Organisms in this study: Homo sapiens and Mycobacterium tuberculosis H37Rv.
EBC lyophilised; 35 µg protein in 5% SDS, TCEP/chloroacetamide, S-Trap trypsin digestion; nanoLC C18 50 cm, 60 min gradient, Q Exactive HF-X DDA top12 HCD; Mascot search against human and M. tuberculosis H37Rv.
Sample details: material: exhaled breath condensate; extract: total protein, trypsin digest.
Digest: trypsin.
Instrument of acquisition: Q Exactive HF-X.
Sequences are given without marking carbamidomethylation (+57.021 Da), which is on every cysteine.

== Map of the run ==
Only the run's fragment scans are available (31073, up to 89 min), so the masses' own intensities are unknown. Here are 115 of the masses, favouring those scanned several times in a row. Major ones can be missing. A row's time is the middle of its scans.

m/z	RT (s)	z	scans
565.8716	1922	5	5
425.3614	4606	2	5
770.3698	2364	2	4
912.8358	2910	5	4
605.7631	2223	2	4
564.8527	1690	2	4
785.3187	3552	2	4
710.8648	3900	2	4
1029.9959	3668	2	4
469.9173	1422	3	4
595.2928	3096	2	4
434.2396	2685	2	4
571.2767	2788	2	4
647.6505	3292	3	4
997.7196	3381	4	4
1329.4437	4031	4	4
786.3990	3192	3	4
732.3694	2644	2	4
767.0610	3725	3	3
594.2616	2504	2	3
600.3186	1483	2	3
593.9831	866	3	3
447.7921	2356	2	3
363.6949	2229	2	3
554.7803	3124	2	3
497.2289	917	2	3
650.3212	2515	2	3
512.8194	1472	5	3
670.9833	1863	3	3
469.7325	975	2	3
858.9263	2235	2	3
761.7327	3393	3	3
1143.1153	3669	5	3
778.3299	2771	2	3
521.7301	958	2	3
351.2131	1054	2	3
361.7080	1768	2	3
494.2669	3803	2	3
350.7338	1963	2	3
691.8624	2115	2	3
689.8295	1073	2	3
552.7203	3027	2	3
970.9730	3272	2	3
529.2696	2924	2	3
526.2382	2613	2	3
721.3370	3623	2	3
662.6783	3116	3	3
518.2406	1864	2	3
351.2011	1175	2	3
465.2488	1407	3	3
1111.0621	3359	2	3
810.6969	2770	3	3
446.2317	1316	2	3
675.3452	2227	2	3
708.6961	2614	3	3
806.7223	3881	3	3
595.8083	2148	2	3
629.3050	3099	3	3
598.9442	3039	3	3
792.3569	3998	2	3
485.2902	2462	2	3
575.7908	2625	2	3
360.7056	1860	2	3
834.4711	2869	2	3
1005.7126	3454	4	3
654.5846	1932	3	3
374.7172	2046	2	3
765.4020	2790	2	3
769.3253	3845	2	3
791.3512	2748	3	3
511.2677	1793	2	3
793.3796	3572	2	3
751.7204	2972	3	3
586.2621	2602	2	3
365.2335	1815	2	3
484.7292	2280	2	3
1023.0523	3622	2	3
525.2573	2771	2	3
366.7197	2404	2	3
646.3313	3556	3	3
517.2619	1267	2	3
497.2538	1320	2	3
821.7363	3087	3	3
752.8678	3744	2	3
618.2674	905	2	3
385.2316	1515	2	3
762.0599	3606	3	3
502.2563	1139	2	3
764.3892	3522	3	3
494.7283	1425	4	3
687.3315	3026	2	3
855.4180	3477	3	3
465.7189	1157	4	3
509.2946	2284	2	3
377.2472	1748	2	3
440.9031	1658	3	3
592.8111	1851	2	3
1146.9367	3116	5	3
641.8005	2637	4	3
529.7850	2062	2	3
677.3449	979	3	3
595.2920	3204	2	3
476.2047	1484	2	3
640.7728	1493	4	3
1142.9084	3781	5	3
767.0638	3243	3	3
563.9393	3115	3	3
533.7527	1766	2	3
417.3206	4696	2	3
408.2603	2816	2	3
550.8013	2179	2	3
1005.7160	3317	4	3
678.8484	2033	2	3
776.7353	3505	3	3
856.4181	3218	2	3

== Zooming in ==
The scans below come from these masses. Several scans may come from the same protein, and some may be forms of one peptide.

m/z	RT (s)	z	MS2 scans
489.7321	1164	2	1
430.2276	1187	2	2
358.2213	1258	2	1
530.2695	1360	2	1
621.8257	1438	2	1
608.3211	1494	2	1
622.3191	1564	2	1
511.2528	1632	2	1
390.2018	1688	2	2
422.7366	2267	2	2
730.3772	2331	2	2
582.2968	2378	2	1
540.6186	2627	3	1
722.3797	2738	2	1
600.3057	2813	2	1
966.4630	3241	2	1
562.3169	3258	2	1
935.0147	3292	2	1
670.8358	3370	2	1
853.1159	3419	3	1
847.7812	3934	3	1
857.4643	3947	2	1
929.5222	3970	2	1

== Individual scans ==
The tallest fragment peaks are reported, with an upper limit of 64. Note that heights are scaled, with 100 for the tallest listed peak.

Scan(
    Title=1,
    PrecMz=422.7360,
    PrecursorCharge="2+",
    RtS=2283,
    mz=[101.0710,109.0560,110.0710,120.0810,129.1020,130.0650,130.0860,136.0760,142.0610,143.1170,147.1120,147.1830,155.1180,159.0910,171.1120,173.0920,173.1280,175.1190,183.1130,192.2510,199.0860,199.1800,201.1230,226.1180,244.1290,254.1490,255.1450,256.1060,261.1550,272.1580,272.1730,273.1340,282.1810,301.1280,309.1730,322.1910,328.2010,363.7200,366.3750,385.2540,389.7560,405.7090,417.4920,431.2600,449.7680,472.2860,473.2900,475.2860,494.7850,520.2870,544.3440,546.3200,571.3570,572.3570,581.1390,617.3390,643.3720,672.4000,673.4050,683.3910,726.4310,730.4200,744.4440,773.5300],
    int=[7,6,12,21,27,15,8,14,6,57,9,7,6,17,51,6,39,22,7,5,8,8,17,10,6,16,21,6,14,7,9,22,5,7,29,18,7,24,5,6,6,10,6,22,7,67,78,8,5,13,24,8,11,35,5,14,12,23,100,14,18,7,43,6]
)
Hits:
1) NWLGLNK - 90%
Annotated peaks: 129.1020 (y1-18); 544.3440 (y5); 273.1340 (a2); 431.2600 (y4); 159.0910 (Imm-W); 261.1550 (y2); 147.1120 (y1); 130.0860 (y1-17); 730.4200 (y6); 301.1280 (b2); 244.1290 (y2-17)
Probable co-eluting peptide: VATVSLPR (2+), giving 171.1120 (b2); 175.1190 (y1); 272.1580 (b3); 272.1730 (y2); 385.2540 (y3); 472.2860 (y4); 571.3570 (y5); 672.4000 (y6)

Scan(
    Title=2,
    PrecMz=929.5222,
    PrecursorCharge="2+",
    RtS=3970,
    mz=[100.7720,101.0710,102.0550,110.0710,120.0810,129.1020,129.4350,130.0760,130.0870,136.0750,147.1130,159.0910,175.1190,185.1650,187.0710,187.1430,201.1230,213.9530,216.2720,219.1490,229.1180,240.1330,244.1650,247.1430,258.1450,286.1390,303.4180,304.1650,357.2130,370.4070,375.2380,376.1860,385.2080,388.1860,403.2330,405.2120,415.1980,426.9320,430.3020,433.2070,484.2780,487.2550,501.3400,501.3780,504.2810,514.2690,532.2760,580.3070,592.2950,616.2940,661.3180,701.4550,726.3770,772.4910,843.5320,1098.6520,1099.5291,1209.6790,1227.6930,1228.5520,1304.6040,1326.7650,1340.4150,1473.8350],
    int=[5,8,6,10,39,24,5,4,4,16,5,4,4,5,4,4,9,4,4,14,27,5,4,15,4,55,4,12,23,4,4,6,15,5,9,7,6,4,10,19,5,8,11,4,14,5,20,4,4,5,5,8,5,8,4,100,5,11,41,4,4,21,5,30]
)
Hits:
1) VEGVFVEPASAASIAGLLK - 99%
Annotated peaks: 1098.6520 (y12); 286.1390 (b3); 1227.6930 (y13); 120.0810 (Imm-F); 1473.8350 (y15); 229.1180 (b2); 129.1020 (y1-18); 357.2130 (a4); 1326.7650 (y14); 532.2760 (b5); 433.2070 (internal-EGVF); 247.1430 (internal-VF); 385.2080 (b4); 219.1490 (internal-VF-28); 504.2810 (a5); 304.1650 (internal-GVF); 501.3400 (y5); 1209.6790 (y13-18); 430.3020 (y4); 403.2330 (internal-GVFV); 201.1230 (a2); 701.4550 (y7); 772.4910 (y8); 102.0550 (Imm-E); 376.1860 (internal-FVE); 147.1130 (y1); 514.2690 (b5-18); 130.0870 (y1-17); 843.5320 (y9); 258.1450 (a3); 187.0710 (internal-EG)

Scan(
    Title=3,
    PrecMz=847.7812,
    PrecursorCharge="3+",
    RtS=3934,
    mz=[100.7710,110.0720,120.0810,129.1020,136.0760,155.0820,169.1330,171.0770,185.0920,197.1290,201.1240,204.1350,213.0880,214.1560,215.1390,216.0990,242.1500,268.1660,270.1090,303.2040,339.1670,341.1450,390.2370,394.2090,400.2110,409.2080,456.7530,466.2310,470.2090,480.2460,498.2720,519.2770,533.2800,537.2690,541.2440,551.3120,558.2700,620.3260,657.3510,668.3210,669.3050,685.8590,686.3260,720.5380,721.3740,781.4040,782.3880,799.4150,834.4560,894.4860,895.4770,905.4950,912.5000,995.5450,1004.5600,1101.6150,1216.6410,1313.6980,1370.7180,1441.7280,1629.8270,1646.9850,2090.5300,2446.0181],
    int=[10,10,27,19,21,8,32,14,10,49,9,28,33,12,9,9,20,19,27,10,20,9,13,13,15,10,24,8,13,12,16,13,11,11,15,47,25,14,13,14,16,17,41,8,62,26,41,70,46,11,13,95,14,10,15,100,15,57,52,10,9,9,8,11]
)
Hits:
1) QLNMAQIITSAGPDPVAITTESVGK - 99%
Annotated peaks: 1101.6150 (y11); 905.4950 (y9); 799.4150 (b7); 721.3740 (y7); 1313.6980 (y13); 1370.7180 (y14); 197.1290 (internal-PV); 551.3120 (y11^2+); 834.4560 (y8); 782.3880 (b7-17); 686.3260 (b6); 213.0880 (internal-PD); 169.1330 (internal-PV-28); 204.1350 (y2); 270.1090 (internal-GPD); 781.4040 (b7-18); 558.2700 (b5); 339.1670 (b3-17); 242.1500 (b2); 129.1020 (y1-18); 268.1660 (internal-PVA); 685.8590 (y14^2+); 669.3050 (b6-17); 1004.5600 (y10); 1216.6410 (y12); 541.2440 (b5-17); 620.3260 (y6); 912.5000 (b8); 668.3210 (b6-18); 657.3510 (y13^2+); 519.2770 (y5); 390.2370 (y4); 895.4770 (b8-17); 470.2090 (b4-17); 480.2460 (internal-PDPVA); 214.1560 (a2); 894.4860 (b8-18); 303.2040 (y3); 185.0920 (internal-PD-28); 995.5450 (b9-18); 409.2080 (internal-PDPV); 1629.8270 (y17); 216.0990 (internal-SAG); 341.1450 (internal-AGPD); 215.1390 (internal-IT); 155.0820 (internal-GP)

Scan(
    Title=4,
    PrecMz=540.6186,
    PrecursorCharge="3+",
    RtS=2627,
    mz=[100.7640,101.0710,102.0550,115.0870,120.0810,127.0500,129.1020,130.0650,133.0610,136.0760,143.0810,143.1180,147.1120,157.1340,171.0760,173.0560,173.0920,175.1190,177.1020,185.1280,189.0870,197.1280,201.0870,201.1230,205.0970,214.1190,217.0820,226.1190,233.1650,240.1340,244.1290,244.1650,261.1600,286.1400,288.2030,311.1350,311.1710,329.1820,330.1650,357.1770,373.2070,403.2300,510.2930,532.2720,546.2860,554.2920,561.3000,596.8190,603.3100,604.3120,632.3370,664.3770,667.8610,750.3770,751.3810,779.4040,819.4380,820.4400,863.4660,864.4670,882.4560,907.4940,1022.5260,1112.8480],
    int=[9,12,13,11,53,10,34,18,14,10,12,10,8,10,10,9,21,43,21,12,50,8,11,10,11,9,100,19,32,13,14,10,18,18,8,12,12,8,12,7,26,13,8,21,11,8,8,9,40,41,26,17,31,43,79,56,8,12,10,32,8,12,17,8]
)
Hits:
1) GDLAAAVDKDGTAFLR - 99%
Annotated peaks: 779.4040 (y7); 120.0810 (Imm-F); 175.1190 (y1); 667.8610 (y13^2+); 632.3370 (y12^2+); 286.1400 (b3); 1022.5260 (y9); 664.3770 (y6); 907.4940 (y8); 173.0560 (b2); 596.8190 (y11^2+); 214.1190 (internal-AAA); 288.2030 (y2); 561.3000 (y10^2+); 329.1820 (a4); 357.1770 (b4)
Probable co-eluting peptide: SEIFAELDR (2+), giving 217.0820 (b2); 330.1650 (b3); 403.2300 (y3); 532.2720 (y4); 603.3100 (y5); 750.3770 (y6); 863.4660 (y7)

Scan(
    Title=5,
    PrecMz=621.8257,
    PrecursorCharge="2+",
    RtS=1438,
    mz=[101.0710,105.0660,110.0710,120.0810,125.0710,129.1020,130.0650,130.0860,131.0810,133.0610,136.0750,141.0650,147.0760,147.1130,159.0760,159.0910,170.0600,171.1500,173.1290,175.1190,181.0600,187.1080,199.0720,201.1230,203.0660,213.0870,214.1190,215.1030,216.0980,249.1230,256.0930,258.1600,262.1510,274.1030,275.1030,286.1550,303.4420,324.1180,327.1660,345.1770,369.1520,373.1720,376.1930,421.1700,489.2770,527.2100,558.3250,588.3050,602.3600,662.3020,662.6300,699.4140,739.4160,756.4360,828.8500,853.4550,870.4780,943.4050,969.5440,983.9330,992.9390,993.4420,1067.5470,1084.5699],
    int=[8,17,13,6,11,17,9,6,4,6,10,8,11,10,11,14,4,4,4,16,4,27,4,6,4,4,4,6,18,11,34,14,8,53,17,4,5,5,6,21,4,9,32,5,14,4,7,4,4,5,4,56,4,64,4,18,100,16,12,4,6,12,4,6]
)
Hits:
1) ASDVNGPLINSR - 99%
Annotated peaks: 870.4780 (y8); 756.4360 (y7); 699.4140 (y6); 274.1030 (b3); 256.0930 (b3-18); 376.1930 (y3); 187.1080 (internal-DV-28); 345.1770 (a4); 853.4550 (y8-17); 175.1190 (y1); 489.2770 (y4); 969.5440 (y9); 159.0760 (b2); 373.1720 (b4); 262.1510 (y2); 141.0650 (b2-18); 215.1030 (internal-DV); 1084.5699 (y10); 527.2100 (b6-17); 131.0810 (a2); 1067.5470 (y10-17); 214.1190 (internal-VN); 602.3600 (y5); 203.0660 (internal-SD); 739.4160 (y7-17)

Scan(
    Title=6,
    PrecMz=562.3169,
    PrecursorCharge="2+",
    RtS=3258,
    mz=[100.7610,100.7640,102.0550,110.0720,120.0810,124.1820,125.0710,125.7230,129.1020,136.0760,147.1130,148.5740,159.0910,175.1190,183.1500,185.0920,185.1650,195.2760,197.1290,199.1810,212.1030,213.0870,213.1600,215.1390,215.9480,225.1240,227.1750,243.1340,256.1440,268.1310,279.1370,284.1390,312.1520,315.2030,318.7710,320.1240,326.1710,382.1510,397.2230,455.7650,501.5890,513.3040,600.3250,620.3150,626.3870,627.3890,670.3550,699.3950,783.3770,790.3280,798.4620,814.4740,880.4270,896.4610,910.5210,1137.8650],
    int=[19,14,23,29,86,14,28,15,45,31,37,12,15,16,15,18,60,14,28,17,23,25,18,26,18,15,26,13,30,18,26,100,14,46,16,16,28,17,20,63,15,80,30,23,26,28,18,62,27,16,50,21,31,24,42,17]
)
Hits:
1) DPLVVAWPAR - 75%
Annotated peaks: 699.3950 (y6); 798.4620 (y7); 600.3250 (y5); 326.1710 (b3); 213.0870 (b2); 185.0920 (a2); 175.1190 (y1); 159.0910 (Imm-W)

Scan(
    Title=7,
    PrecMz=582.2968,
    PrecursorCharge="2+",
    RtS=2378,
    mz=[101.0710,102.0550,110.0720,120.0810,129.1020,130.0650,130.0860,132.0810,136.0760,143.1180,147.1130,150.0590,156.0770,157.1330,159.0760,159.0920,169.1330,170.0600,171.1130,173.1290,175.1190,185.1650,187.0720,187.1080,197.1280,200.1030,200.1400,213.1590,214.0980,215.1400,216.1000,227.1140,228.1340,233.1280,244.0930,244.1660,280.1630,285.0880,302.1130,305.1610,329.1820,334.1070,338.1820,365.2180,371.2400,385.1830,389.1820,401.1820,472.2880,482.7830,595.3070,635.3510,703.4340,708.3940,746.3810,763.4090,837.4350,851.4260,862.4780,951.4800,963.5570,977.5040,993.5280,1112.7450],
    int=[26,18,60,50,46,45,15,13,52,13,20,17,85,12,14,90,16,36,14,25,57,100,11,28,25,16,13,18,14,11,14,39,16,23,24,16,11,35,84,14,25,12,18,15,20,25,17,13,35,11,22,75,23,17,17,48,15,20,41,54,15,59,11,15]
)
Hits:
1) WDVQYTPVR - 99%
Annotated peaks: 159.0920 (Imm-W); 302.1130 (b2); 635.3510 (y5); 977.5040 (y8); 175.1190 (y1); 136.0760 (Imm-Y); 763.4090 (y6); 862.4780 (y7); 472.2880 (y4); 101.0710 (Imm-Q); 371.2400 (y3); 746.3810 (y6-17); 228.1340 (y4-17^2+); 401.1820 (b3)

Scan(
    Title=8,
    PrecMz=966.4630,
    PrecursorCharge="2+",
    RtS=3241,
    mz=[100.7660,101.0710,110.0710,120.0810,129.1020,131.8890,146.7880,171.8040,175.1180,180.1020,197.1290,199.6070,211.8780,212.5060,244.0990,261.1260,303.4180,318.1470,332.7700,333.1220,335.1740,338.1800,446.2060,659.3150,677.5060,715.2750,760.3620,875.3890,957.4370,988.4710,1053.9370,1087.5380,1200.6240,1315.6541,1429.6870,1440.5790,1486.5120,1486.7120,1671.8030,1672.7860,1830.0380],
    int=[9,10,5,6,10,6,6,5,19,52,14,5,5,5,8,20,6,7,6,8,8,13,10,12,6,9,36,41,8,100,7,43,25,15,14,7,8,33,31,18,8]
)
Hits:
1) IM(ox)GQGNDLVLDTSSFYR - 99%
Annotated peaks: 988.4710 (y8); 1087.5380 (y9); 875.3890 (y7); 760.3620 (y6); 1486.7120 (y13); 1671.8030 (y15); 1200.6240 (y10); 261.1260 (b2); 175.1180 (y1); 1315.6541 (y11); 1429.6870 (y12); 197.1290 (b2-64); 338.1800 (y2); 659.3150 (y5); 446.2060 (b4); 101.0710 (Imm-Q); 715.2750 (b7-17); 333.1220 (internal-M(ox)GQ); 318.1470 (b3); 120.0810 (Imm-F)

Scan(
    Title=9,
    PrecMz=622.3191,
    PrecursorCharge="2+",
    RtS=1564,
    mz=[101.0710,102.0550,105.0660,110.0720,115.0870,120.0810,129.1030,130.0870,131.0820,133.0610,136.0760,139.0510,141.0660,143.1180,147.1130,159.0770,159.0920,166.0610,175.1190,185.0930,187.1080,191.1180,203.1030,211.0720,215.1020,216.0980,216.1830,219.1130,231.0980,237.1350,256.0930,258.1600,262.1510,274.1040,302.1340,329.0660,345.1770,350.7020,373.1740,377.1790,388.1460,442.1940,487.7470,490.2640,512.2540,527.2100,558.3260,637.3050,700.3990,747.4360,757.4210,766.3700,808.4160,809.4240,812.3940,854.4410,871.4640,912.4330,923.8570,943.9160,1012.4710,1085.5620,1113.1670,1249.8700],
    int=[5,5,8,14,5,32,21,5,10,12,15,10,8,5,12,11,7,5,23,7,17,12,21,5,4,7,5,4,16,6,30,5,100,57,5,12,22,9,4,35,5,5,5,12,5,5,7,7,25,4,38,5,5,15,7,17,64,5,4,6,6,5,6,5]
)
Relative to scan 5, the neutral mass is about 0.99 Da heavier. Recurring here: scan 5's b2, b3, b4, y1 and y2. Shifted by that mass: that scan's y3 to 377.1790, y4 to 490.2640, y6 to 700.3990, y7 to 757.4210, y8 to 871.4640.
Hits:
1) ASDVNGPLIN(deam)SR - 99%
Annotated peaks: 262.1510 (y2); 871.4640 (y8); 274.1040 (b3); 757.4210 (y7); 377.1790 (y3); 256.0930 (b3-18); 700.3990 (y6); 175.1190 (y1); 345.1770 (a4); 187.1080 (internal-DV-28); 854.4410 (y8-17); 490.2640 (y4); 159.0770 (b2); 131.0820 (a2); 350.7020 (y6^2+); 141.0660 (b2-18); 1085.5620 (y10); 302.1340 (internal-SDV); 527.2100 (b6-17); 215.1020 (internal-DV); 373.1740 (b4)

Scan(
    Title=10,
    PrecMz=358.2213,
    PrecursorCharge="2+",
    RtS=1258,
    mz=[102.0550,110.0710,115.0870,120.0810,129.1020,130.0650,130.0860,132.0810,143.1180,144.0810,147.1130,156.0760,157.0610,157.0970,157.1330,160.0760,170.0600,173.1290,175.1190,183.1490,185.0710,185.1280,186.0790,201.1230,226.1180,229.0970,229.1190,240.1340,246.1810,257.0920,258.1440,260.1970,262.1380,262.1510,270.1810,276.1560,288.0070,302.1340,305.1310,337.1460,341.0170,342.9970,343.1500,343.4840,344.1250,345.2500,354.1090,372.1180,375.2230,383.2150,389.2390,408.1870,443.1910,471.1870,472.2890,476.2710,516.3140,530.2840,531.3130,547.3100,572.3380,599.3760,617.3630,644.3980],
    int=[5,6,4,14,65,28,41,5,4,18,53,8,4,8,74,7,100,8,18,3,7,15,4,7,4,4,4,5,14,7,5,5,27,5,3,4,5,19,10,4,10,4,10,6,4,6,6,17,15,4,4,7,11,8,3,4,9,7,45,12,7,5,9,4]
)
Hits:
1) AIGVIDK - 70%
Annotated peaks: 157.1330 (a2); 129.1020 (y1-18); 147.1130 (y1); 531.3130 (y5); 130.0860 (y1-17); 262.1380 (y2); 375.2230 (y3); 185.1280 (b2); 644.3980 (y6); 270.1810 (internal-IGV)

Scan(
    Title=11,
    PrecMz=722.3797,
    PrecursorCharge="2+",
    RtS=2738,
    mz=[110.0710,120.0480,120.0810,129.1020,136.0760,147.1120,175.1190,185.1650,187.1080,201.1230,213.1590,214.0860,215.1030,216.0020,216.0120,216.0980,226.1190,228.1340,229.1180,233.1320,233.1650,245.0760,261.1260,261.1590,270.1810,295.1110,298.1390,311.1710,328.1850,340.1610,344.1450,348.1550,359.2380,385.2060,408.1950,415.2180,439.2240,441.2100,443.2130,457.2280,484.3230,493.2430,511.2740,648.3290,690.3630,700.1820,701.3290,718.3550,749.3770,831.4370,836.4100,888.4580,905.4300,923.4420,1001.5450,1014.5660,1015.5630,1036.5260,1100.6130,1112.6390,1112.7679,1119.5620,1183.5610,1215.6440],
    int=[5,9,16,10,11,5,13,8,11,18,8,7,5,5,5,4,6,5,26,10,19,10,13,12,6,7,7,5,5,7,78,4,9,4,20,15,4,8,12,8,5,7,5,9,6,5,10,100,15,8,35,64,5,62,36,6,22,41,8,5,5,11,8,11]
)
Hits:
1) VEDVLGLPQNTMK - 99%
Annotated peaks: 718.3550 (y6); 344.1450 (b3); 888.4580 (y8); 1001.5450 (y9); 229.1180 (b2); 201.1230 (a2); 415.2180 (a4); 261.1260 (y2-17); 443.2130 (b4); 1215.6440 (y11); 187.1080 (internal-DV-28); 129.1020 (y1-18); 245.0760 (internal-ED); 701.3290 (y6-17); 185.1650 (internal-VL-28); 831.4370 (y7); 213.1590 (internal-VL); 441.2100 (internal-PQNT); 1100.6130 (y10); 457.2280 (internal-EDVL); 340.1610 (internal-PQN); 493.2430 (y4); 226.1190 (internal-PQ); 270.1810 (internal-VLG); 215.1030 (internal-DV); 147.1120 (y1); 328.1850 (internal-DVL); 216.0980 (internal-NT); 385.2060 (internal-DVLG)

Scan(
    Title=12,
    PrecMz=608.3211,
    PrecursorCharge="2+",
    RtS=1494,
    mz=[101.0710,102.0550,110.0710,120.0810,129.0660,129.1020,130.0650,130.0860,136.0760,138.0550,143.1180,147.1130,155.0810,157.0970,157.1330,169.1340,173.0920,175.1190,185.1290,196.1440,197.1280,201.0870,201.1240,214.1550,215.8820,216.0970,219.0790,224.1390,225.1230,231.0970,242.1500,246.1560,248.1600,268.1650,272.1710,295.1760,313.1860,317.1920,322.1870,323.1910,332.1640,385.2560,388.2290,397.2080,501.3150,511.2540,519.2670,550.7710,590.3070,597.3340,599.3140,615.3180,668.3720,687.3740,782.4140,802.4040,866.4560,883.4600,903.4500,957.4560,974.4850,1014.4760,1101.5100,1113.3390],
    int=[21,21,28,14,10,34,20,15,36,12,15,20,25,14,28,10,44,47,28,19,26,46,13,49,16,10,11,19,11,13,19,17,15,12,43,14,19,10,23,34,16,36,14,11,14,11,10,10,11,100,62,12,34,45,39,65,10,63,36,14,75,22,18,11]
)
Hits:
1) QLATN(deam)GELAAAR - 99%
Annotated peaks: 974.4850 (y10); 802.4040 (y8); 599.3140 (prec-18^2+); 214.1550 (a2); 175.1190 (y1); 687.3740 (y7); 903.4500 (y9); 102.0550 (Imm-E); 101.0710 (a1); 242.1500 (b2); 224.1390 (b2-18); 313.1860 (b3); 246.1560 (y2); 388.2290 (y4); 957.4560 (y10-17); 295.1760 (b3-18); 501.3150 (y5); 225.1230 (b2-17); 397.2080 (b4-17); 511.2540 (b5-18); 317.1920 (y3)

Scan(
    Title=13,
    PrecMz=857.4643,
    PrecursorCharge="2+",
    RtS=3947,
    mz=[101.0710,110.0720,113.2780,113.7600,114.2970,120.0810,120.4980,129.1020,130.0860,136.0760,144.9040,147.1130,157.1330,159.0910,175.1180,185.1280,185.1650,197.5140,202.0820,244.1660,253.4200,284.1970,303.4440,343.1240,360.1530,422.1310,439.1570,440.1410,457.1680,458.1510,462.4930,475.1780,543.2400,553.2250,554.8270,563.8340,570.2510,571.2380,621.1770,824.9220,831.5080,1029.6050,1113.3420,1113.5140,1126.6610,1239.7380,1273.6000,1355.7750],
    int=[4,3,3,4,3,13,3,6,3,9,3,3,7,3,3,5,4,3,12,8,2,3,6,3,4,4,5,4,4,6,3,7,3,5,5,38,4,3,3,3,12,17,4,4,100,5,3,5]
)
Hits:
1) NSGTDLPPTPISVIFR - 90%
Annotated peaks: 1126.6610 (y10); 563.8340 (y10^2+); 1029.6050 (y9); 120.0810 (Imm-F); 202.0820 (b2); 831.5080 (y7); 475.1780 (b5); 458.1510 (b5-17); 1239.7380 (y11); 554.8270 (y10-18^2+); 570.2510 (b6-18); 360.1530 (b4); 457.1680 (b5-18); 343.1240 (b4-17); 571.2380 (b6-17); 175.1180 (y1)

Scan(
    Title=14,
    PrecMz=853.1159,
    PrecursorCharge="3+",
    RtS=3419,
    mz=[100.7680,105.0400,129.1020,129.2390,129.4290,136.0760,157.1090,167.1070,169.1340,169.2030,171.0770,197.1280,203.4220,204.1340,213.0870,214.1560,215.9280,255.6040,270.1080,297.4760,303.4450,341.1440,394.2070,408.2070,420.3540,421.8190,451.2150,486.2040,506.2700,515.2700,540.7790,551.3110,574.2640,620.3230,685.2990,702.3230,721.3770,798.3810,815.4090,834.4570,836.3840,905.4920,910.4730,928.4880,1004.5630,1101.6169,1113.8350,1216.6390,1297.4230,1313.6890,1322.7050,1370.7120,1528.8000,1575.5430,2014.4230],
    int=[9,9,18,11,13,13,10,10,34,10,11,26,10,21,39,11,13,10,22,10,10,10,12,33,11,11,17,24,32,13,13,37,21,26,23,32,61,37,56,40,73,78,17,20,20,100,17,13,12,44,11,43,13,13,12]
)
Relative to scan 3, the neutral mass is about 16.00 Da heavier. The peaks in common include that scan's y8, y9, y10, y11, y11^2+, y12, y13 and y14. Moved by the same mass: that scan's b5 to 574.2640, b6 to 702.3230, b7 to 815.4090, b8 to 928.4880.
Hits:
1) QLNM(ox)AQIITSAGPDPVAITTESVGK - 90%
Annotated peaks: 1101.6169 (y11); 905.4920 (y9); 721.3770 (y7); 815.4090 (b7); 1313.6890 (y13); 1370.7120 (y14); 834.4570 (y8); 213.0870 (internal-PD); 551.3110 (y11^2+); 798.3810 (b7-17); 169.1340 (internal-PV-28); 702.3230 (b6); 620.3230 (y6); 197.1280 (internal-PV); 486.2040 (b4-17); 685.2990 (b6-17); 270.1080 (internal-GPD); 204.1340 (y2); 574.2640 (b5); 928.4880 (b8); 1004.5630 (y10); 129.1020 (y1-18); 910.4730 (b8-18); 1216.6390 (y12); 1528.8000 (y16); 214.1560 (a2); 341.1440 (internal-AGPD)

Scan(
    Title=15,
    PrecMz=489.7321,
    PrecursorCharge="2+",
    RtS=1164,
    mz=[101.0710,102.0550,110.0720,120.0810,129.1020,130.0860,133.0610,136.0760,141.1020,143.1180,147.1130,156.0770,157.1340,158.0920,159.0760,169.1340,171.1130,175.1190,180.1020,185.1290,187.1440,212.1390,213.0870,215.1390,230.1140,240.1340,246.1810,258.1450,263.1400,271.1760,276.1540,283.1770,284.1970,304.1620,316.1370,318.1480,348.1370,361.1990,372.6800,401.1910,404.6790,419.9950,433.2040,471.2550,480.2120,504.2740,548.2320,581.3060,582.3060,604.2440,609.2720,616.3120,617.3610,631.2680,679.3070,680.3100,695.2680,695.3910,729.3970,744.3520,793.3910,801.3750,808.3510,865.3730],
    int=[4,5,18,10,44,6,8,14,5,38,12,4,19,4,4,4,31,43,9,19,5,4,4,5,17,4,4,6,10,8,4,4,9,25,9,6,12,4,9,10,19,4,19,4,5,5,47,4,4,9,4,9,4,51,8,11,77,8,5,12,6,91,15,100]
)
Hits:
1) IGIM(ox)DEER - 99%
Annotated peaks: 865.3730 (y7); 801.3750 (y7-64); 695.2680 (y5); 631.2680 (y5-64); 548.2320 (y4); 175.1190 (y1); 143.1180 (a2); 171.1130 (b2); 304.1620 (y2); 404.6790 (y6^2+); 433.2040 (y3); 808.3510 (y6); 744.3520 (y6-64); 348.1370 (y5^2+); 316.1370 (y5-64^2+); 372.6800 (y6-64^2+); 284.1970 (b3); 318.1480 (internal-GIM(ox)); 102.0550 (Imm-E); 158.0920 (y1-17)

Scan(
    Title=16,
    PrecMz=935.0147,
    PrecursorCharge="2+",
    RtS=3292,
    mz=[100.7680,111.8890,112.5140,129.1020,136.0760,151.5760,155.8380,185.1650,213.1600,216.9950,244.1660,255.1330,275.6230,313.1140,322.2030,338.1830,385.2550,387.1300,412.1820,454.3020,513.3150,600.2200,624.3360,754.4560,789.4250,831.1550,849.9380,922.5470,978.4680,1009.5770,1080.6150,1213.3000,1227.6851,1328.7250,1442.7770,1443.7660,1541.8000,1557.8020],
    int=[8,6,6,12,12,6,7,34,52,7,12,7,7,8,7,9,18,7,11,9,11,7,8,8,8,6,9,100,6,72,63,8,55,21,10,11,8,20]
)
Hits:
1) VLVDNTFASPALQQPLR - 99%
Annotated peaks: 922.5470 (y8); 1009.5770 (y9); 1080.6150 (y10); 1227.6851 (y11); 213.1600 (b2); 185.1650 (a2); 1328.7250 (y12); 1557.8020 (y14); 385.2550 (y3); 513.3150 (y4); 1442.7770 (y13); 754.4560 (y6); 624.3360 (b6-18)

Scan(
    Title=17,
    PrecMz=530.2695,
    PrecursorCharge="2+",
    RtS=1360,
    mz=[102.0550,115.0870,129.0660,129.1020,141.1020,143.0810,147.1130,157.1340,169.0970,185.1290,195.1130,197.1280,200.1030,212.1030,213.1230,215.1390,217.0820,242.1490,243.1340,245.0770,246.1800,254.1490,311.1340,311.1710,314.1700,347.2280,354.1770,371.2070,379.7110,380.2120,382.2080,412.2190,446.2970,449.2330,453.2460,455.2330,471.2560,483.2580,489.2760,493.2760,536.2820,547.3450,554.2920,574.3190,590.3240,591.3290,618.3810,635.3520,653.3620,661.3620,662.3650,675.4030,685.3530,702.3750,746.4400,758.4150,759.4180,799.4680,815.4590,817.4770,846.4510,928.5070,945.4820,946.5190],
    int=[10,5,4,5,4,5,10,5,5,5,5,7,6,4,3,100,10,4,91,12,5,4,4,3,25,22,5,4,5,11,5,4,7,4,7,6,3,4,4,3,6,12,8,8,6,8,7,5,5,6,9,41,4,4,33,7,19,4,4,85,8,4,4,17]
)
Hits:
1) DELQAQIDK - 90%
Annotated peaks: 245.0770 (b2); 217.0820 (a2); 102.0550 (Imm-E); 147.1130 (y1); 574.3190 (y5); 129.1020 (y1-18); 702.3750 (y6); 815.4590 (y7); 685.3530 (y6-17)
Probable co-eluting peptide: LEAAGATVTVK (2+), giving 243.1340 (b2); 246.1800 (y2); 314.1700 (b3); 347.2280 (y3); 446.2970 (y4); 547.3450 (y5); 618.3810 (y6); 675.4030 (y7); 746.4400 (y8); 817.4770 (y9); 946.5190 (y10)

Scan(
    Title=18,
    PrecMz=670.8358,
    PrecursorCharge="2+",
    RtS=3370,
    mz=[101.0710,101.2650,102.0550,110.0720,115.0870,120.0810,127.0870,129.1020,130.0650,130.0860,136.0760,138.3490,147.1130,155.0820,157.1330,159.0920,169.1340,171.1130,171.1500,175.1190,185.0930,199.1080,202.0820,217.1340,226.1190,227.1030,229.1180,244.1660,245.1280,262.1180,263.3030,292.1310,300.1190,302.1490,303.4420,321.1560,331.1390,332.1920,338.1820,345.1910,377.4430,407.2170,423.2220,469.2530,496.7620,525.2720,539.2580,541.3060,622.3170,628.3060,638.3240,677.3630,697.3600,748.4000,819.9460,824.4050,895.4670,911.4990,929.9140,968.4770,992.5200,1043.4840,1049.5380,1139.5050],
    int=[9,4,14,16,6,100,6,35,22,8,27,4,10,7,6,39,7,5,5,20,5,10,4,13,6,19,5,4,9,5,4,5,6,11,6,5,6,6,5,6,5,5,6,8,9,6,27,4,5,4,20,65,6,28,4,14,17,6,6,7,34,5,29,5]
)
Hits:
1) SGFGPFAPEIYR - 99%
Annotated peaks: 120.0810 (Imm-F); 677.3630 (y5); 992.5200 (y8); 1049.5380 (y9); 748.4000 (y6); 136.0760 (Imm-Y); 175.1190 (y1); 227.1030 (internal-PE); 895.4670 (y7); 102.0550 (Imm-E); 217.1340 (internal-PF-28); 302.1490 (internal-FGP); 199.1080 (internal-PE-28); 245.1280 (internal-PF); 496.7620 (y8^2+); 155.0820 (internal-GP); 127.0870 (internal-GP-28); 525.2720 (y9^2+); 331.1390 (b4-18); 321.1560 (y2-17); 292.1310 (b3); 338.1820 (y2); 262.1180 (internal-GFG)

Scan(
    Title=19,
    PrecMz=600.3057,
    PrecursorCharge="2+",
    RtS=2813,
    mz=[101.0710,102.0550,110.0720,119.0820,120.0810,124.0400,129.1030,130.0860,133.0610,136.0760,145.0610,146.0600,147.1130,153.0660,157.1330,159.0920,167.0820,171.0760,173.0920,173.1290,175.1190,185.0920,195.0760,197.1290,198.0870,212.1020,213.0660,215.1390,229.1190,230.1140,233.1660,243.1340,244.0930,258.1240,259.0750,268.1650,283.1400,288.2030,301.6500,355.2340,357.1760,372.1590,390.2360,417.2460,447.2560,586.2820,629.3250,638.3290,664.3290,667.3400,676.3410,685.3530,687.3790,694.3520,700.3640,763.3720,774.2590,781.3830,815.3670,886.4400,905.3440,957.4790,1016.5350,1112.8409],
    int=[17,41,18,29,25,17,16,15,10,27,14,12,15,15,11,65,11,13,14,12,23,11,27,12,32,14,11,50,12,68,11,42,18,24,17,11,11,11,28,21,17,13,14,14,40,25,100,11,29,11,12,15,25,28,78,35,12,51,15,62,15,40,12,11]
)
Hits:
1) ELAWAPDEIR - 99%
Annotated peaks: 629.3250 (y5); 700.3640 (y6); 159.0920 (Imm-W); 886.4400 (y7); 215.1390 (a2); 243.1340 (b2); 102.0550 (a1); 957.4790 (y8); 175.1190 (y1); 417.2460 (y3); 288.2030 (y2)

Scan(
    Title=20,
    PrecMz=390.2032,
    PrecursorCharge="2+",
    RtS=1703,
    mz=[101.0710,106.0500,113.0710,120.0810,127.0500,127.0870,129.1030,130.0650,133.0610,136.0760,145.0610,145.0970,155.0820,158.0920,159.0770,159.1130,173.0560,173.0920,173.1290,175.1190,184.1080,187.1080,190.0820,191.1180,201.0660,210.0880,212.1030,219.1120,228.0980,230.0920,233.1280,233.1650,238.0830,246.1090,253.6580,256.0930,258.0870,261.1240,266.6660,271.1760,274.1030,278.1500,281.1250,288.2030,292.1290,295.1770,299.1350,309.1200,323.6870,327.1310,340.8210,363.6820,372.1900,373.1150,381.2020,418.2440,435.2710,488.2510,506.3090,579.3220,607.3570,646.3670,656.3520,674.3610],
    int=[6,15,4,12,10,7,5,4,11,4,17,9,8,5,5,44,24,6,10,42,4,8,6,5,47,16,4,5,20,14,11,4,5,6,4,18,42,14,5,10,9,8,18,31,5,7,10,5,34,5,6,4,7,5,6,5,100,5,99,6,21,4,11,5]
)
Hits:
1) DGTAFLR - 90%
Annotated peaks: 435.2710 (y3); 506.3090 (y4); 175.1190 (y1); 323.6870 (y6-18^2+); 288.2030 (y2); 173.0560 (b2); 607.3570 (y5); 256.0930 (b3-18); 145.0610 (a2); 120.0810 (Imm-F); 271.1760 (y2-17); 274.1030 (b3); 145.0970 (internal-TA-28); 155.0820 (internal-TA-18); 295.1770 (y5-18^2+); 381.2020 (prec-18^2+); 246.1090 (a3); 173.0920 (internal-TA); 327.1310 (b4-18); 191.1180 (internal-AF-28); 159.0770 (internal-GT); 418.2440 (y3-17); 219.1120 (internal-AF); 158.0920 (y1-17); 646.3670 (y6-18); 253.6580 (y4^2+)

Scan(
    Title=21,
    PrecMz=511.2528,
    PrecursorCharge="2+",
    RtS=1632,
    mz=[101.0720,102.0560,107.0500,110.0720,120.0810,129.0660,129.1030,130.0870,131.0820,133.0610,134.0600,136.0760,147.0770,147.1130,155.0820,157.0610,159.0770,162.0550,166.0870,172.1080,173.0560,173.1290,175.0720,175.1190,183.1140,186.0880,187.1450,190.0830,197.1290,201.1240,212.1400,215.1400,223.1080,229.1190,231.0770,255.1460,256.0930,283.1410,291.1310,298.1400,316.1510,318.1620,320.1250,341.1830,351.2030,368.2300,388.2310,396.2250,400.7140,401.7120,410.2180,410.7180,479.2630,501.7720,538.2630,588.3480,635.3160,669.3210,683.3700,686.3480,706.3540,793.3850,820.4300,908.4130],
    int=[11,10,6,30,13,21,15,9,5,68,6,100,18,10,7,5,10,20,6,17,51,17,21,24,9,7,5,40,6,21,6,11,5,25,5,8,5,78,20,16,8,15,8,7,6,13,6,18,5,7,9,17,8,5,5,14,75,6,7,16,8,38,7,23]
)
Hits:
1) LDSAPFTDR - 99%
Annotated peaks: 635.3160 (y5); 793.3850 (y7); 229.1190 (b2); 175.1190 (y1); 908.4130 (y8); 201.1240 (a2); 298.1400 (b3-18); 318.1620 (y5^2+); 120.0810 (Imm-F); 706.3540 (y6); 316.1510 (b3); 538.2630 (y4)

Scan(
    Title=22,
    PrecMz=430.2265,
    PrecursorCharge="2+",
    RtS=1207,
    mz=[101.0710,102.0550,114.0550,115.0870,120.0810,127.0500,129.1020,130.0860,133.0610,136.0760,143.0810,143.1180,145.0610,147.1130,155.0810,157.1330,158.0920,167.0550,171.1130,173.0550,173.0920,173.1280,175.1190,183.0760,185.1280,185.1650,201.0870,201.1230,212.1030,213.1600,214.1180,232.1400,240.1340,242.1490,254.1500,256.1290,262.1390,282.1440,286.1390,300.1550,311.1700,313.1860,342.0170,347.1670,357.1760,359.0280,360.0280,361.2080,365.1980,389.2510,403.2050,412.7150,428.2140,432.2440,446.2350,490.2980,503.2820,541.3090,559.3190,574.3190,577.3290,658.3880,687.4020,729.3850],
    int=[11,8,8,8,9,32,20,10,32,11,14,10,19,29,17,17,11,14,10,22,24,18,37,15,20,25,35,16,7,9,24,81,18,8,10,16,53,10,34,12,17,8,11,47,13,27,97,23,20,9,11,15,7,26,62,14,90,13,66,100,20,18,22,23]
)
Compared with scan 4, the neutral mass is about 760.40 Da lighter. Recurring here: that scan's b2, b3 and b4.
Hits:
1) GDLAAAVDK - 90%
Annotated peaks: 574.3190 (y6); 503.2820 (y5); 262.1390 (y2); 286.1390 (b3); 147.1130 (y1); 432.2440 (y4); 214.1180 (internal-AAA); 361.2080 (y3); 687.4020 (y7); 173.0550 (b2); 129.1020 (y1-18); 145.0610 (a2); 357.1760 (b4); 130.0860 (y1-17); 242.1490 (internal-AAV); 313.1860 (internal-AAAV); 428.2140 (b5)
Probable co-eluting peptide: EAVLVDGR (2+), giving 175.1190 (y1); 201.0870 (b2); 232.1400 (y2); 300.1550 (b3); 347.1670 (y3); 446.2350 (y4); 559.3190 (y5); 658.3880 (y6)

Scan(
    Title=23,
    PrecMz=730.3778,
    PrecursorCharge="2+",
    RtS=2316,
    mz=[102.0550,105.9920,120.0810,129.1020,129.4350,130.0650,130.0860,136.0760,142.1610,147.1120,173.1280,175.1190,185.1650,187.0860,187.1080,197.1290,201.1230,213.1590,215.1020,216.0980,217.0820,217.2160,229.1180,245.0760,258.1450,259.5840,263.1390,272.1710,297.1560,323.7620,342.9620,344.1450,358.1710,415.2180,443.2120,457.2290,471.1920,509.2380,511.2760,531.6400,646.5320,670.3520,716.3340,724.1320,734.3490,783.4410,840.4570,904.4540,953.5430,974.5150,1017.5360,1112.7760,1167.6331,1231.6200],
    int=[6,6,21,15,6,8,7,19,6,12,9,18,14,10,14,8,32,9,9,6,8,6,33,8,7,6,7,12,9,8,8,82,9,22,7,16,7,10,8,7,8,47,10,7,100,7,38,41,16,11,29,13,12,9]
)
Compared with scan 11, this peptide measures about 16.00 Da heavier. The peaks in common include that scan's b2, b3, b4 and y1. Moved by the same mass: that scan's y4 to 509.2380, y6 to 734.3490, y8 to 904.4540, y9 to 1017.5360.
Hits:
1) VEDVLGLPQNTM(ox)K - 99%
Annotated peaks: 734.3490 (y6); 344.1450 (b3); 670.3520 (y6-64); 904.4540 (y8); 840.4570 (y8-64); 229.1180 (b2); 201.1230 (a2); 1017.5360 (y9); 415.2180 (y7-18^2+); 953.5430 (y9-64); 457.2290 (internal-EDVL); 129.1020 (y1-18); 187.1080 (internal-DV-28); 185.1650 (internal-VL-28); 1167.6331 (y11-64); 147.1120 (y1); 716.3340 (y6-18); 509.2380 (y4); 213.1590 (internal-VL); 215.1020 (internal-DV); 217.0820 (internal-ED-28); 245.0760 (internal-ED); 443.2120 (b4); 130.0860 (y1-17); 216.0980 (internal-NT); 102.0550 (Imm-E)

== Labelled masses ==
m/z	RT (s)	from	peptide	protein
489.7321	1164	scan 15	IGIM(ox)DEER	glcB
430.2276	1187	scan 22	GDLAAAVDK	glcB
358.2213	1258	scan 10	AIGVIDK (uncertain)	gabT, if the peptide is right
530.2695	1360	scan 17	DELQAQIDK	glcB (or a close relative)
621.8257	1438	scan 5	ASDVNGPLINSR	glcB
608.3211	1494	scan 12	QLATN(deam)GELAAAR	gabT
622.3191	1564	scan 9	ASDVNGPLIN(deam)SR	glcB
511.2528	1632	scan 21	LDSAPFTDR	ppnK
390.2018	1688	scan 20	DGTAFLR	glcB
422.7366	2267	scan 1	NWLGLNK	glcB
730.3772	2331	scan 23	VEDVLGLPQNTM(ox)K	glcB
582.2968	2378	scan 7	WDVQYTPVR	metB
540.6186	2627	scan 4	GDLAAAVDKDGTAFLR	glcB
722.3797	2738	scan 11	VEDVLGLPQNTMK	glcB
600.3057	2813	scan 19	ELAWAPDEIR	glcB
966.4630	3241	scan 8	IM(ox)GQGNDLVLDTSSFYR	pstS2
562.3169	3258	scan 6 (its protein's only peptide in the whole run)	DPLVVAWPAR (uncertain)	atsB, if the peptide is right (rests on one peptide)
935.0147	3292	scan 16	VLVDNTFASPALQQPLR	metB
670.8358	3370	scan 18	SGFGPFAPEIYR	gabT
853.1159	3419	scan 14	QLNM(ox)AQIITSAGPDPVAITTESVGK	pstS2
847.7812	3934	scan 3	QLNMAQIITSAGPDPVAITTESVGK	pstS2
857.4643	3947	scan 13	NSGTDLPPTPISVIFR	pstS2
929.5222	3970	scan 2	VEGVFVEPASAASIAGLLK	thrC

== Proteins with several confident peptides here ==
- Scans 1, 4, 5, 9, 11, 15, 17, 19, 20, 22 and 23: 9 peptides of Malate synthase G (glcB, P9WK17, Mycobacterium tuberculosis). These scans cover residues 58-66, 290-312, 378-389, 416-436 and 586-595 of its 741 residues. 1 of the peptides could also come from a close relative.
- Scans 3, 8, 13 and 14: 3 peptides of Phosphate-binding protein PstS 2 (pstS2, P9WGT9, Mycobacterium tuberculosis). These scans cover residues 172-187, 254-278 and 285-301 of its 370 residues.
- Scans 7 and 16: 2 peptides of Cystathionine gamma-synthase (metB, P9WGB7, Mycobacterium tuberculosis). These scans cover residues 125-133 and 180-196 of its 388 residues.
- Scans 12 and 18: 2 peptides of 4-aminobutyrate aminotransferase (gabT, P9WQ79, Mycobacterium tuberculosis). These scans cover residues 172-183 and 198-209 of its 449 residues. Scan 10 may belong here too.